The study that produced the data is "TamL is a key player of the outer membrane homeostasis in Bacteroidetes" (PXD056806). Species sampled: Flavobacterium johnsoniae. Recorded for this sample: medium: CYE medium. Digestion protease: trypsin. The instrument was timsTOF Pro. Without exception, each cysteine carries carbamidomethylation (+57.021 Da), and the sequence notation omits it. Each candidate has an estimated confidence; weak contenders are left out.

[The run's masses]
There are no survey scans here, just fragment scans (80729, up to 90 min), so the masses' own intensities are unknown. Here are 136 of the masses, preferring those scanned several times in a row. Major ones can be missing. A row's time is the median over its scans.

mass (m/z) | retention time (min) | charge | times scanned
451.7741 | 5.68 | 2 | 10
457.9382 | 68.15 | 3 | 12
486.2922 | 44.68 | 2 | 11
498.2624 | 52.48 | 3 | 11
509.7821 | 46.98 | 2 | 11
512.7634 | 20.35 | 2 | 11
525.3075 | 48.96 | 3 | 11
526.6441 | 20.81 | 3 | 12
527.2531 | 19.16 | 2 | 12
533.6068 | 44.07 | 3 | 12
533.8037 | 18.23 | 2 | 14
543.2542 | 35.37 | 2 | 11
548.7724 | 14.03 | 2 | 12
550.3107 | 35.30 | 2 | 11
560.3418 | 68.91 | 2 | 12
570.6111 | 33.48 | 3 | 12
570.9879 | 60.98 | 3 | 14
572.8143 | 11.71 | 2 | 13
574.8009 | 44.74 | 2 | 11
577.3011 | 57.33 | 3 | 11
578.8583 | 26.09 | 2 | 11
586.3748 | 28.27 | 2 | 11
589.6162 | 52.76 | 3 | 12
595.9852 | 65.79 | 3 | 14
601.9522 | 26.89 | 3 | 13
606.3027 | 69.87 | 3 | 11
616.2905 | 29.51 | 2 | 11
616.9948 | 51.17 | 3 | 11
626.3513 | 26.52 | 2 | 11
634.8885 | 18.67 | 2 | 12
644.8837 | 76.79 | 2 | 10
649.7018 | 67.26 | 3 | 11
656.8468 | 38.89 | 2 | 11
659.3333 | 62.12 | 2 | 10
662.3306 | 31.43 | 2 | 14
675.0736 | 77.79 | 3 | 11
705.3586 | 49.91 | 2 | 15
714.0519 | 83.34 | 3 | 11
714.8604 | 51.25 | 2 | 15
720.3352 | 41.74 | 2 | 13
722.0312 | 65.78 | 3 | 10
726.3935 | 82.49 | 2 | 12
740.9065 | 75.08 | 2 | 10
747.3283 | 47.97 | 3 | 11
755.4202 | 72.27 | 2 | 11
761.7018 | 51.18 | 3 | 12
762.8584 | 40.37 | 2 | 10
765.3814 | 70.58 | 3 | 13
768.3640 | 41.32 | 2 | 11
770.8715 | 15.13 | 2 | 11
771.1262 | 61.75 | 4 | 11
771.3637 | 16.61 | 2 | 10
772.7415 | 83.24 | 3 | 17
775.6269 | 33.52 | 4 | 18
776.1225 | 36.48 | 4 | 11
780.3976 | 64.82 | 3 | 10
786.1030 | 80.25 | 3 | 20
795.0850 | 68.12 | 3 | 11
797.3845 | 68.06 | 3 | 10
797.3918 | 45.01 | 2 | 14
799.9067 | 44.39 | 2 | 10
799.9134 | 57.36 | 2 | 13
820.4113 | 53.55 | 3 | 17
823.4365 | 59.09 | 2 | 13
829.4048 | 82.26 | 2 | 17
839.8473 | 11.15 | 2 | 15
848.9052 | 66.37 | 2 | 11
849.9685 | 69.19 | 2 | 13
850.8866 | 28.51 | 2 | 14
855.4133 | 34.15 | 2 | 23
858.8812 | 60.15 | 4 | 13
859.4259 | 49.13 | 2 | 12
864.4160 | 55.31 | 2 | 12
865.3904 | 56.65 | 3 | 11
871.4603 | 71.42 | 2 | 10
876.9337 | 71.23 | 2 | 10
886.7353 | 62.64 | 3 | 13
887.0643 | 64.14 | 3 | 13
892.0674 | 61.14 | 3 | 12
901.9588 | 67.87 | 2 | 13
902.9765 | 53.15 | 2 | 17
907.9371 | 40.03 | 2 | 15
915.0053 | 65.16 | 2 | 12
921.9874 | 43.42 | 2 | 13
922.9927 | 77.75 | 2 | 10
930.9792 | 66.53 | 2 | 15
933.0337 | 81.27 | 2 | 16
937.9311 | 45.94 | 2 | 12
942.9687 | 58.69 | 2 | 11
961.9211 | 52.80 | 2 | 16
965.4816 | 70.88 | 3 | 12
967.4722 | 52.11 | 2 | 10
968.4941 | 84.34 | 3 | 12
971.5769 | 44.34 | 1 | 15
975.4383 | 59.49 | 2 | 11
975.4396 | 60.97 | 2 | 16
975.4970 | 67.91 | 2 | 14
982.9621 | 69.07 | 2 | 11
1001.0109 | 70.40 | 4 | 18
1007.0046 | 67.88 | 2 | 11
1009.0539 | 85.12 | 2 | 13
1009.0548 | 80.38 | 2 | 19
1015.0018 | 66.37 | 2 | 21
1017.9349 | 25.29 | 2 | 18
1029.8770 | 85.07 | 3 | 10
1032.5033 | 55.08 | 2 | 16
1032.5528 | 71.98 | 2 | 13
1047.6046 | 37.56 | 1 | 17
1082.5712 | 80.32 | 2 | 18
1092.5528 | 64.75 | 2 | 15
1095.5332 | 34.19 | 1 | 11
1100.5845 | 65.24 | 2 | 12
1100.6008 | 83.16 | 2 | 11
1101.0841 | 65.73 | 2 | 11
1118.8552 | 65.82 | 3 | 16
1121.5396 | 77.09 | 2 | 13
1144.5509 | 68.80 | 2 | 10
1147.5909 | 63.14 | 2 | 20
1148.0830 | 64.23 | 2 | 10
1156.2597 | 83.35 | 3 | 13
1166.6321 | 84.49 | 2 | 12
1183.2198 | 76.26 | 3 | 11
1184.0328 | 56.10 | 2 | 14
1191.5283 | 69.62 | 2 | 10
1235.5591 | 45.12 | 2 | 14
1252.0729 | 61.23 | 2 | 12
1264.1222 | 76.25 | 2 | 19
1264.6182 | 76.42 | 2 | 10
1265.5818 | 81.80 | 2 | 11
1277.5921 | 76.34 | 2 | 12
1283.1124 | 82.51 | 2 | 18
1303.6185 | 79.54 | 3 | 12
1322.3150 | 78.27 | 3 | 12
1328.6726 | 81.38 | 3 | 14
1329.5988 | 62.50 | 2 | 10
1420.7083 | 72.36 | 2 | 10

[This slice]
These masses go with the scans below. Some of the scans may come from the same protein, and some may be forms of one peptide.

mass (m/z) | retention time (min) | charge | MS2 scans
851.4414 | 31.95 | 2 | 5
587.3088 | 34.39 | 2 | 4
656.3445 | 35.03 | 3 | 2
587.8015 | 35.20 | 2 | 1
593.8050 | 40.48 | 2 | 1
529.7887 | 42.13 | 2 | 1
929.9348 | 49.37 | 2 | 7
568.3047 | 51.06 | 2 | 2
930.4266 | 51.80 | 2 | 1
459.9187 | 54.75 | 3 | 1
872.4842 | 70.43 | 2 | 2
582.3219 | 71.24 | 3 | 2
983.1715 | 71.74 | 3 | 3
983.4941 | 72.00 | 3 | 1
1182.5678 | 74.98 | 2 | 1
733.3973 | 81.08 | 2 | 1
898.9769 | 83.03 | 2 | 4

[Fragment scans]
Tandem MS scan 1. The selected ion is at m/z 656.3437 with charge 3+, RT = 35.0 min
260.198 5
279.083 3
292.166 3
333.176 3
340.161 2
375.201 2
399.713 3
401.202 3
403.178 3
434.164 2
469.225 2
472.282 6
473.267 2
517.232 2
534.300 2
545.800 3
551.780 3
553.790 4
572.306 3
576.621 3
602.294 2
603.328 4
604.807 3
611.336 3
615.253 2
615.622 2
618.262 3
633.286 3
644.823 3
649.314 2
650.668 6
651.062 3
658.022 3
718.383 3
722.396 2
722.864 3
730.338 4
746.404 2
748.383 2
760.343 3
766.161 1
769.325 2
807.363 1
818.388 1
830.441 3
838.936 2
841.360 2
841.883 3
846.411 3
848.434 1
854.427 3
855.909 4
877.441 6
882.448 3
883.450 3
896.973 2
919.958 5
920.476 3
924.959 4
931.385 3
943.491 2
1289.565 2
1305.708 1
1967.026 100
Putative IDs:
1. KYELQSVKNNQYPDLK, very likely, 90%
Fragment annotation: 260.198 y2 | 292.166 b2 | 375.201 b6 2+ | 472.282 y4 | 534.300 b4 | 545.800 b9 2+ | 551.780 y9-NH3 2+ | 644.823 y11-NH3 2+ | 650.668 parent-NH3 3+ | 748.383 b12 2+ | 830.441 b7-H2O | 854.427 b14 2+ | 877.441 y7 | 919.958 y15 2+ | 1967.026 parent

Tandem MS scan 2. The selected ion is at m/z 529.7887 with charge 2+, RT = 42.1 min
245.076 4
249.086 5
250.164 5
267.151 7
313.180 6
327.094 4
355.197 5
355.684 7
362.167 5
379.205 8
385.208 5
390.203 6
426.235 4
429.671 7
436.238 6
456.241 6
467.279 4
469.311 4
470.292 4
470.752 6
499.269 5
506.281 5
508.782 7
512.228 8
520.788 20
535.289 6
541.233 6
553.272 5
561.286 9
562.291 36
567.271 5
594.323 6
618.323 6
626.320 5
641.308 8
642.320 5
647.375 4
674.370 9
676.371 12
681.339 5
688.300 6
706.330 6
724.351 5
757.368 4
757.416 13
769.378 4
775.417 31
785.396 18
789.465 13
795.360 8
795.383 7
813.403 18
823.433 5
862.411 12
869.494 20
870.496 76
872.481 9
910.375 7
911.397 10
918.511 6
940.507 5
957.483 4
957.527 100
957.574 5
Putative IDs:
1. TSLT[Dehydrated]LDEAVK, likely, 75%
2. TS[Dehydrated]LTLDEAVK, long shot, 10%
3. another sequence or form, long shot, 15%
Fragment annotation (top candidate): 245.076 DE internal | 379.205 y7 2+ | 385.208 b4 | 470.752 y9-NH3 2+ | 520.788 parent-H2O 2+ | 561.286 y5 | 674.370 y6 | 724.351 b7-H2O | 757.416 y7 | 795.383 b8-H2O | 813.403 b8 | 870.496 y8 | 940.507 y9-NH3 | 957.527 y9

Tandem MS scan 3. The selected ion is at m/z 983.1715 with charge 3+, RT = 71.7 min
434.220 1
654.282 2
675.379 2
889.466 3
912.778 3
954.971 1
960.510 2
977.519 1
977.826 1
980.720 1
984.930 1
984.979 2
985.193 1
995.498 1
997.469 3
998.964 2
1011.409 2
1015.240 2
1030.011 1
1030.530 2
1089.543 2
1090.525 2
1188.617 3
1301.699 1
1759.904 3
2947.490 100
Putative IDs:
1. LVKDKFDNGLADTNDLVEADVEQLSAK, toss-up, 60%
2. another sequence or form, toss-up, 40%
Fragment annotation: 675.379 y6 | 889.466 y8 | 960.510 b8 | 1030.011 b19 2+ | 1089.543 y10 | 1188.617 y11 | 1301.699 y12 | 1759.904 b16 | 2947.490 parent

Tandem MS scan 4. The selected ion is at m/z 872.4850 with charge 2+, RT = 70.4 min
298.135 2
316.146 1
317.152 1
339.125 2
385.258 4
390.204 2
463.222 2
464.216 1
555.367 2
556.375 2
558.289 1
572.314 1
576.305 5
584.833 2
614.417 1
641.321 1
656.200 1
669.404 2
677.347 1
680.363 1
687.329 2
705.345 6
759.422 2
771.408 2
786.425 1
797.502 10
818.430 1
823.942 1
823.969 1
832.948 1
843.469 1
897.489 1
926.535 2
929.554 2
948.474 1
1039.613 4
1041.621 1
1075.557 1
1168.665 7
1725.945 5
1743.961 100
Putative IDs:
1. VTDFIELEKNGIIPR, near certain, 99%
Fragment annotation: 298.135 b3-H2O | 316.146 b3 | 385.258 y3 | 390.204 FIE internal | 463.222 b4 | 555.367 y5 | 558.289 b5-H2O | 576.305 b5 | 584.833 y10 2+ | 669.404 y6 | 677.347 a6 | 680.363 b12 2+ | 687.329 b6-H2O | 705.345 b6 | 797.502 y7 | 818.430 b7 | 926.535 y8 | 1039.613 y9 | 1075.557 b9 | 1168.665 y10 | 1743.961 parent

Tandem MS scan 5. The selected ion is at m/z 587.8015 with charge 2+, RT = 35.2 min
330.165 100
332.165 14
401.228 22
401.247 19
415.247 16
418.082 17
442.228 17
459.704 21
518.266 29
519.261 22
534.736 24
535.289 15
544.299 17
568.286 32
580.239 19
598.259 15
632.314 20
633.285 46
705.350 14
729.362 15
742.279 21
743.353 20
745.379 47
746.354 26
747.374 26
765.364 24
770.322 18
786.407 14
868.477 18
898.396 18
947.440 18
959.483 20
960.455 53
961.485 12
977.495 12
Putative IDs:
1. TLDVLN[Deamidated]ENQK, toss-up, 40%
2. TLDVLNENQ[Deamidated]K, long shot, 35%
3. TLDVLNEN[Deamidated]QK, long shot, 20%
Fragment annotation (top candidate): 330.165 b3 | 518.266 y4 | 633.285 y5 | 746.354 y6 | 960.455 y8

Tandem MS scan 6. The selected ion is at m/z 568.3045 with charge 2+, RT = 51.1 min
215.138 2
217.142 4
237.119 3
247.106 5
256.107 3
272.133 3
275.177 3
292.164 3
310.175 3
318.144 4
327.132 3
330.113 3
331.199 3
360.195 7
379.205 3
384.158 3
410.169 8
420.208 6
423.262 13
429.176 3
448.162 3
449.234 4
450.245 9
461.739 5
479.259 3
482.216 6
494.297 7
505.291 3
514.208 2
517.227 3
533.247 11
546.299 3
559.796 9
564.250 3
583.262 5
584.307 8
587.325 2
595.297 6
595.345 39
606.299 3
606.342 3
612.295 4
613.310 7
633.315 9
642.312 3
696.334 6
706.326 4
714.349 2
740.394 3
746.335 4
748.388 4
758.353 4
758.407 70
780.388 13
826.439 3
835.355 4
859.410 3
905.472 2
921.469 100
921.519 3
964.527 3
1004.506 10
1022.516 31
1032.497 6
Putative IDs:
1. ITYYTALYK, near certain, 99%
Fragment annotation: 215.138 b2 | 292.164 y2-H2O | 310.175 y2 | 327.132 YY internal | 360.195 b3-H2O | 423.262 y3 | 494.297 y4 | 559.796 parent-NH3 2+ | 595.345 y5 | 642.312 b5 | 740.394 y6-H2O | 758.407 y6 | 826.439 b7 | 921.469 y7 | 1004.506 y8-H2O | 1022.516 y8

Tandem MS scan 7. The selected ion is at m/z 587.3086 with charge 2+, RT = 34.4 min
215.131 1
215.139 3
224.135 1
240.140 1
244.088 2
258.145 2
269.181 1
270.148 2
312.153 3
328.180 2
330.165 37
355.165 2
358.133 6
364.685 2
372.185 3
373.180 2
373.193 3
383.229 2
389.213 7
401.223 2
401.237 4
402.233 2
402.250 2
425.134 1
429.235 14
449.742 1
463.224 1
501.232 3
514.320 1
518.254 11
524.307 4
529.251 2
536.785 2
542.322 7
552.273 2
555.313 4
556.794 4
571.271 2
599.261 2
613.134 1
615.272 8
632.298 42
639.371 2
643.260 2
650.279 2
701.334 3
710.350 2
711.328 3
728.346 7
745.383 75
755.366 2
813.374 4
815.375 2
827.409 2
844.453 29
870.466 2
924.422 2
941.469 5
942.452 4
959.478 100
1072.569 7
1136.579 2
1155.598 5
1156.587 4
Putative IDs:
1. TLDVLNENQK, near certain, 99%
Fragment annotation: 215.139 b2 | 258.145 y2-NH3 | 312.153 b3-H2O | 330.165 b3 | 358.133 NEN internal | 364.685 y6-NH3 2+ | 372.185 y3-NH3 | 373.193 y6 2+ | 389.213 y3 | 401.237 a4 | 429.235 b4 | 501.232 y4-NH3 | 514.320 a5 | 518.254 y4 | 524.307 b5-H2O | 536.785 y9 2+ | 542.322 b5 | 615.272 y5-NH3 | 632.298 y5 | 745.383 y6 | 844.453 y7 | 941.469 y8-H2O | 942.452 y8-NH3 | 959.478 y8 | 1072.569 y9

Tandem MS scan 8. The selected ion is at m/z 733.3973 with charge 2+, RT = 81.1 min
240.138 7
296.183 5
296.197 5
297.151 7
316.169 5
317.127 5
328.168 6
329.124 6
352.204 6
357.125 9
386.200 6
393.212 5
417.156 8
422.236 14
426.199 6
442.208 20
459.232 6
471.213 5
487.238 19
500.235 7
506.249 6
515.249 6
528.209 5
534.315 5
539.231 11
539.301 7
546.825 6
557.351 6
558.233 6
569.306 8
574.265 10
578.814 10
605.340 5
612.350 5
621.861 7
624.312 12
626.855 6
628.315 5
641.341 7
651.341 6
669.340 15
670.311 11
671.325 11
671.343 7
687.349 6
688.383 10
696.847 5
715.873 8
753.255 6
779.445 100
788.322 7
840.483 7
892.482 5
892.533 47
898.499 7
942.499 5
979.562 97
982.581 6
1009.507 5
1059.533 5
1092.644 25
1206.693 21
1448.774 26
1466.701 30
Putative IDs:
1. GMANLSLPIFAGFK, likely, 75%
2. GMANLSLPLFAGFK, long shot, 20%
Fragment annotation (top candidate): 317.127 MAN internal | 357.125 b4-NH3 | 386.200 ANLS internal | 422.236 y4 | 487.238 b5 | 546.825 y10 2+ | 569.306 y5 | 574.265 b6 | 669.340 b7-H2O | 687.349 b7 | 779.445 y7 | 892.533 y8 | 979.562 y9 | 1092.644 y10 | 1206.693 y11

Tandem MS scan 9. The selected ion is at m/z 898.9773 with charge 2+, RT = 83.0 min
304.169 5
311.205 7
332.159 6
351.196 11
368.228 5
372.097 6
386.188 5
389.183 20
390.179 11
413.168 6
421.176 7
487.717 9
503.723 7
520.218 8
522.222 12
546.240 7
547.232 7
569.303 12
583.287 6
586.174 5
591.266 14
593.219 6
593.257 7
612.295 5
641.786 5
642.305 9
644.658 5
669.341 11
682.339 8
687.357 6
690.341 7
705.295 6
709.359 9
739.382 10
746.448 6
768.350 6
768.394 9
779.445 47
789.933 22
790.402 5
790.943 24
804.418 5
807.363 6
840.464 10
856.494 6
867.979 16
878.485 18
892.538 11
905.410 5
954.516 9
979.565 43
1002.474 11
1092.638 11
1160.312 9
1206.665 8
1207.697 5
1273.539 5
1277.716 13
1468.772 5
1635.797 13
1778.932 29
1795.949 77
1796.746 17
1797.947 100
Putative IDs:
1. AM[Oxidation]LGMANLSLPIFAGFK, near certain, 99%
Fragment annotation: 304.169 a3 | 332.159 b3 | 351.196 y3 | 389.183 b4 | 520.218 b5 | 569.303 y5 | 591.266 b6 | 705.295 b7 | 779.445 y7 | 789.933 y15 2+ | 892.538 y8 | 905.410 b9 | 979.565 y9 | 1092.638 y10 | 1206.665 y11 | 1277.716 y12

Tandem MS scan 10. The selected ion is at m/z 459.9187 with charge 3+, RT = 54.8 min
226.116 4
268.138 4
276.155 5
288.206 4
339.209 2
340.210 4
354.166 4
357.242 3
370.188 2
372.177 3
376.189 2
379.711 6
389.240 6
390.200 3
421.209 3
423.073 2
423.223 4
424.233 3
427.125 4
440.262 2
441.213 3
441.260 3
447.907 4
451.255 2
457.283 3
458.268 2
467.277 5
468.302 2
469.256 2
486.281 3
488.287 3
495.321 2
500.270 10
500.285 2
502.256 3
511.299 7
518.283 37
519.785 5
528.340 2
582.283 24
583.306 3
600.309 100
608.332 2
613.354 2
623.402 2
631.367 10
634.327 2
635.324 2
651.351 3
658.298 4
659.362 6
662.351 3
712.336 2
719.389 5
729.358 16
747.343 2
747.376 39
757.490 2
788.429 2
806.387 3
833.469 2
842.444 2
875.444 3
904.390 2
Putative IDs:
1. QRVTDFIELEK, near certain, 99%
Fragment annotation: 268.138 b2-NH3 | 276.155 y2 | 354.166 ELE-H2O internal | 372.177 ELE internal | 376.189 DFI internal | 389.240 y3 | 390.200 FIE internal | 467.277 b4-H2O | 500.270 y4-H2O | 518.283 y4 | 600.309 b5 | 613.354 y5-H2O | 631.367 y5 | 747.376 b6 | 842.444 b7-H2O | 875.444 y7-H2O

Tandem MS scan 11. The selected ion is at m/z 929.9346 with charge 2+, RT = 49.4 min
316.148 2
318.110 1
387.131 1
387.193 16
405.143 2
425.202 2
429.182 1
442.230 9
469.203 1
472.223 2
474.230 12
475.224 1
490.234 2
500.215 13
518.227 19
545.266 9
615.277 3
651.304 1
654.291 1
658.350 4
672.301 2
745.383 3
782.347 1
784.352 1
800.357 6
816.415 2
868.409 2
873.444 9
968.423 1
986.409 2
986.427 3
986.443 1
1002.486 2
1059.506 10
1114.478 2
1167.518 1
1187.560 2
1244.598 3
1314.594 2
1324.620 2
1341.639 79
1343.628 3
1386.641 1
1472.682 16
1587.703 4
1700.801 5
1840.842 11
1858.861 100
Putative IDs:
1. ASIDMPGQGEGASLASPDR, near certain, 99%
Fragment annotation: 316.148 SID internal | 387.193 b4 | 469.203 PGQGE internal | 474.230 y4 | 490.234 a5 | 500.215 b5-H2O | 518.227 b5 | 545.266 y5 | 615.277 b6 | 654.291 b7-H2O | 658.350 y6 | 672.301 b7 | 745.383 y7 | 782.347 b8-H2O | 800.357 b8 | 816.415 y8 | 873.444 y9 | 968.423 b10-H2O | 986.427 b10 | 1002.486 y10 | 1059.506 y11 | 1114.478 b12 | 1187.560 y12 | 1244.598 y13 | 1314.594 b14 | 1324.620 y14-NH3 | 1341.639 y14 | 1472.682 b16 | 1587.703 y16 | 1700.801 y17 | 1858.861 parent

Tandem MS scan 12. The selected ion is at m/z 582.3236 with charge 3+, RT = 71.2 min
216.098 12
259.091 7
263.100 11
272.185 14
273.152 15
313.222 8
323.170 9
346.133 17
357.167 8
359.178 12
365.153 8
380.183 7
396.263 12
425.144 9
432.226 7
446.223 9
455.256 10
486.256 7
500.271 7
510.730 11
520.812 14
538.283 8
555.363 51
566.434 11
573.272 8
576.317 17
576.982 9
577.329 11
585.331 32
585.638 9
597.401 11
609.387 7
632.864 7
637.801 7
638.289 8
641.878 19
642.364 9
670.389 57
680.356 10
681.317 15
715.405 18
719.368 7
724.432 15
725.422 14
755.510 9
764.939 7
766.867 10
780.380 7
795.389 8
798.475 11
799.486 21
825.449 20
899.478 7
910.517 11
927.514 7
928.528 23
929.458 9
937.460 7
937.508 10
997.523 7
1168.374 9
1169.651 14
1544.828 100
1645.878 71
Against scan 4, this peptide measures about 0.99 Da heavier. The peaks in common include that scan's y5. Moved by the same mass, divided by the ion's charge: that scan's y6 to 670.389, y8 to 927.514, y10 to 1169.651, y10 2+ to 585.331.
Putative IDs:
1. VTDFIELEKN[Deamidated]GIIPR, very likely, 90%
Fragment annotation: 263.100 DF internal | 455.256 y8-H2O 2+ | 486.256 LEKN[Deamidated] internal | 500.271 ELEK internal | 520.812 y9 2+ | 538.283 b9 2+ | 555.363 y5 | 576.317 parent-H2O 3+ | 585.331 y10 2+ | 632.864 y11-H2O 2+ | 641.878 y11 2+ | 670.389 y6 | 715.405 y12 2+ | 798.475 y7 | 910.517 y8-NH3 | 927.514 y8 | 929.458 b8-H2O | 1169.651 y10 | 1544.828 y13 | 1645.878 y14

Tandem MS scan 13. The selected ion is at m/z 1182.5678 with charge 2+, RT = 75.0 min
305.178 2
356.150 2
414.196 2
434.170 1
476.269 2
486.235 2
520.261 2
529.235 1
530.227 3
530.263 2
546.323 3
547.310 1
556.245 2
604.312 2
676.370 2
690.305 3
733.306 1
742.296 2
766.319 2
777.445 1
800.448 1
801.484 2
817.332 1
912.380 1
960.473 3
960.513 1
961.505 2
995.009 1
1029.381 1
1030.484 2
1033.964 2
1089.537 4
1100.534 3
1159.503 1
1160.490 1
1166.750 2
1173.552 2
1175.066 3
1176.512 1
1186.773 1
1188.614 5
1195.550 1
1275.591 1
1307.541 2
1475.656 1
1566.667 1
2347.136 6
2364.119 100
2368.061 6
Putative IDs:
1. FDNGLADTNDLVEADVEQLSAK, very likely, 90%
Fragment annotation: 305.178 y3 | 434.170 b4 | 529.235 b5-H2O | 530.227 b5-NH3 | 546.323 y5 | 733.306 b7 | 817.332 b8-NH3 | 960.513 y9 | 1089.537 y10 | 1100.534 y21-NH3 2+ | 1159.503 b11-NH3 | 1173.552 parent-H2O 2+ | 1176.512 b11 | 1188.614 y11 | 1275.591 b12 | 1475.656 b14 | 2364.119 parent
Probably co-isolated: AIDNEFSGNMIDVCPVGALTDK, charge 2, m/z 1183.55; its peaks: 414.196 b4 | 476.269 y4 | 547.310 y5 | 690.305 b6 | 800.448 y8 | 960.473 y9

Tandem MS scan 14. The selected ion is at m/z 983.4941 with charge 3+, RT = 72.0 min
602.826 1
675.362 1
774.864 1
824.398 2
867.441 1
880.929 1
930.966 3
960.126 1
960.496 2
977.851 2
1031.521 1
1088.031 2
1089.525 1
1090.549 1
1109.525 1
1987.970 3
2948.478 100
Putative IDs:
1. LVKDKFDN[Deamidated]GLADTNDLVEADVEQLSAK, likely, 80%
2. another sequence or form, long shot, 20%
Fragment annotation: 675.362 y6 | 824.398 b15 2+ | 880.929 b16 2+ | 960.496 y9 | 1088.031 b20 2+ | 1089.525 y10 | 1109.525 y21 2+ | 1987.970 y19 | 2948.478 parent

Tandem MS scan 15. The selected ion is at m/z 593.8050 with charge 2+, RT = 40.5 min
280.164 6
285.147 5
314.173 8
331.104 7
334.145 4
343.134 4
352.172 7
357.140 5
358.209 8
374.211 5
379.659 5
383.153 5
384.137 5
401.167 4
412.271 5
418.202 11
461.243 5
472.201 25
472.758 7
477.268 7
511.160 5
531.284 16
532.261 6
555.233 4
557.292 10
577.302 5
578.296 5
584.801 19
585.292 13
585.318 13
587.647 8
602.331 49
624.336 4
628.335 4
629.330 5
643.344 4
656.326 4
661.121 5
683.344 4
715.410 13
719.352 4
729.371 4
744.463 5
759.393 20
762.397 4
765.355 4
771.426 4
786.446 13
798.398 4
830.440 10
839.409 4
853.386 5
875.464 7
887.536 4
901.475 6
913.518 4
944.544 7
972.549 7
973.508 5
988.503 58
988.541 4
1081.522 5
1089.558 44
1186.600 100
Putative IDs:
1. PTSDALALENR, near certain, 99%
Fragment annotation: 314.173 ALE internal | 358.209 y6 2+ | 383.153 b4-H2O | 401.167 b4 | 418.202 y3 | 472.201 b5 | 531.284 y4 | 557.292 a6 | 584.801 parent-H2O 2+ | 585.292 b6 | 602.331 y5 | 628.335 a7 | 656.326 b7 | 715.410 y6 | 786.446 y7 | 901.475 y8 | 988.503 y9 | 1089.558 y10 | 1186.600 parent

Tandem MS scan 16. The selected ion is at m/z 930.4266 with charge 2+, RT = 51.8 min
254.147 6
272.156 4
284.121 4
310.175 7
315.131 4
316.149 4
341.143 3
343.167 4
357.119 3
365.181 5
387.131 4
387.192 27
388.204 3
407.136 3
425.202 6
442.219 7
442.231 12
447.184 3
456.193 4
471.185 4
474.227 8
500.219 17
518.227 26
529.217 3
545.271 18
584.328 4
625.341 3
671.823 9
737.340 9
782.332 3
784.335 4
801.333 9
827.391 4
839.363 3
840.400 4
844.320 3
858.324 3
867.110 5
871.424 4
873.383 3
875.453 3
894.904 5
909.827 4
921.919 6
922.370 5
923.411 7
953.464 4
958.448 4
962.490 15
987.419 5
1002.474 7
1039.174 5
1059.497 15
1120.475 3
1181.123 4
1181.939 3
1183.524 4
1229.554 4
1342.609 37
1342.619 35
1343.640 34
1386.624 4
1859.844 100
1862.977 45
Against scan 11, this peptide measures about 0.98 Da heavier. Shared peaks include scan 11's b4, b5, y4, y5, y10 and y11. Moved by the same mass: that scan's b8 to 801.333, b10 to 987.419, y14 to 1342.619.
Putative IDs:
1. ASIDMPGQ[Deamidated]GEGASLASPDR, very likely, 95%
Fragment annotation: 254.147 b3-H2O | 272.156 b3 | 284.121 PGQ[Deamidated] internal | 315.131 GEGA internal | 316.149 SID internal | 341.143 PGQ[Deamidated]G internal | 387.192 b4 | 474.227 y4 | 500.219 b5-H2O | 518.227 b5 | 545.271 y5 | 671.823 y14 2+ | 737.340 y15 2+ | 801.333 b8 | 894.904 y18 2+ | 921.919 parent-NH3 2+ | 987.419 b10 | 1002.474 y10 | 1059.497 y11 | 1342.619 y14 | 1386.624 b15 | 1859.844 parent

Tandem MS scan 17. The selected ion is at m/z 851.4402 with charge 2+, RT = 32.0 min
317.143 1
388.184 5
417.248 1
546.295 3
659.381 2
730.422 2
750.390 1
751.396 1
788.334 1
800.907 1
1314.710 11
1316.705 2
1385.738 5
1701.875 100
Putative IDs:
1. TTNAPTSDALALENRK, near certain, 99%
Fragment annotation: 317.143 b3 | 388.184 b4 | 546.295 y4 | 659.381 y5 | 730.422 y6 | 750.390 y14 2+ | 788.334 b8 | 800.907 y15 2+ | 1314.710 y12 | 1385.738 y13 | 1701.875 parent

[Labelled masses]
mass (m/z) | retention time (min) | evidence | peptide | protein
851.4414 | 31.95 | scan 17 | TTNAPTSDALALENRK | Outer membrane protein TolC (A0A1M5JCZ8)
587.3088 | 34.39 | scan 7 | TLDVLNENQK | Outer membrane protein TolC (A0A1M5JCZ8)
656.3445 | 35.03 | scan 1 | KYELQSVKNNQYPDLK | Outer membrane protein TolC (A0A1M5JCZ8)
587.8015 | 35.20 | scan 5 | TLDVLN[Deamidated]ENQK (site uncertain) | Outer membrane protein TolC (A0A1M5JCZ8)
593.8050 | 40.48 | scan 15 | PTSDALALENR | Outer membrane protein TolC (A0A1M5JCZ8)
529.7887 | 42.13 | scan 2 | TSLT[Dehydrated]LDEAVK (site uncertain) | Outer membrane protein TolC (A0A1M5JCZ8)
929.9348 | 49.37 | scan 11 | ASIDMPGQGEGASLASPDR | Outer membrane protein TolC (A0A1M5JCZ8)
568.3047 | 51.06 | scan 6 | ITYYTALYK | Outer membrane protein TolC (A0A1M5JCZ8)
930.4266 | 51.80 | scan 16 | ASIDMPGQ[Deamidated]GEGASLASPDR | Outer membrane protein TolC (A0A1M5JCZ8)
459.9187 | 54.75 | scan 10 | QRVTDFIELEK | Outer membrane protein TolC (A0A1M5JCZ8)
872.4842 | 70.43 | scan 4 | VTDFIELEKNGIIPR | Outer membrane protein TolC (A0A1M5JCZ8)
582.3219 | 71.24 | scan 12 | VTDFIELEKN[Deamidated]GIIPR | Outer membrane protein TolC (A0A1M5JCZ8)
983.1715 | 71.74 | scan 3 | LVKDKFDNGLADTNDLVEADVEQLSAK (uncertain) | Outer membrane protein TolC (A0A1M5JCZ8), if the peptide is right
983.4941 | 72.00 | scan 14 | LVKDKFDN[Deamidated]GLADTNDLVEADVEQLSAK (uncertain) | Outer membrane protein TolC (A0A1M5JCZ8), if the peptide is right
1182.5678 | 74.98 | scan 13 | FDNGLADTNDLVEADVEQLSAK | Outer membrane protein TolC (A0A1M5JCZ8)
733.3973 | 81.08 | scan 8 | GMANLSLPIFAGFK (I or L uncertain) | Outer membrane protein TolC (A0A1M5JCZ8)
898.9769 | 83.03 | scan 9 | AM[Oxidation]LGMANLSLPIFAGFK | Outer membrane protein TolC (A0A1M5JCZ8)

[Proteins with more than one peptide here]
- Scans 1, 2, 4, 5, 6, 7, 8, 9, 10, 11, 12, 13, 15, 16 and 17: 12 peptides of Outer membrane protein TolC (SAMN05444388_102476, A0A1M5JCZ8). These scans cover residues 25-34, 54-69, 80-115, 146-154, 158-167, 171-187, 242-257 and 385-406 of its 439 residues. Scans 3 and 14 may belong here too.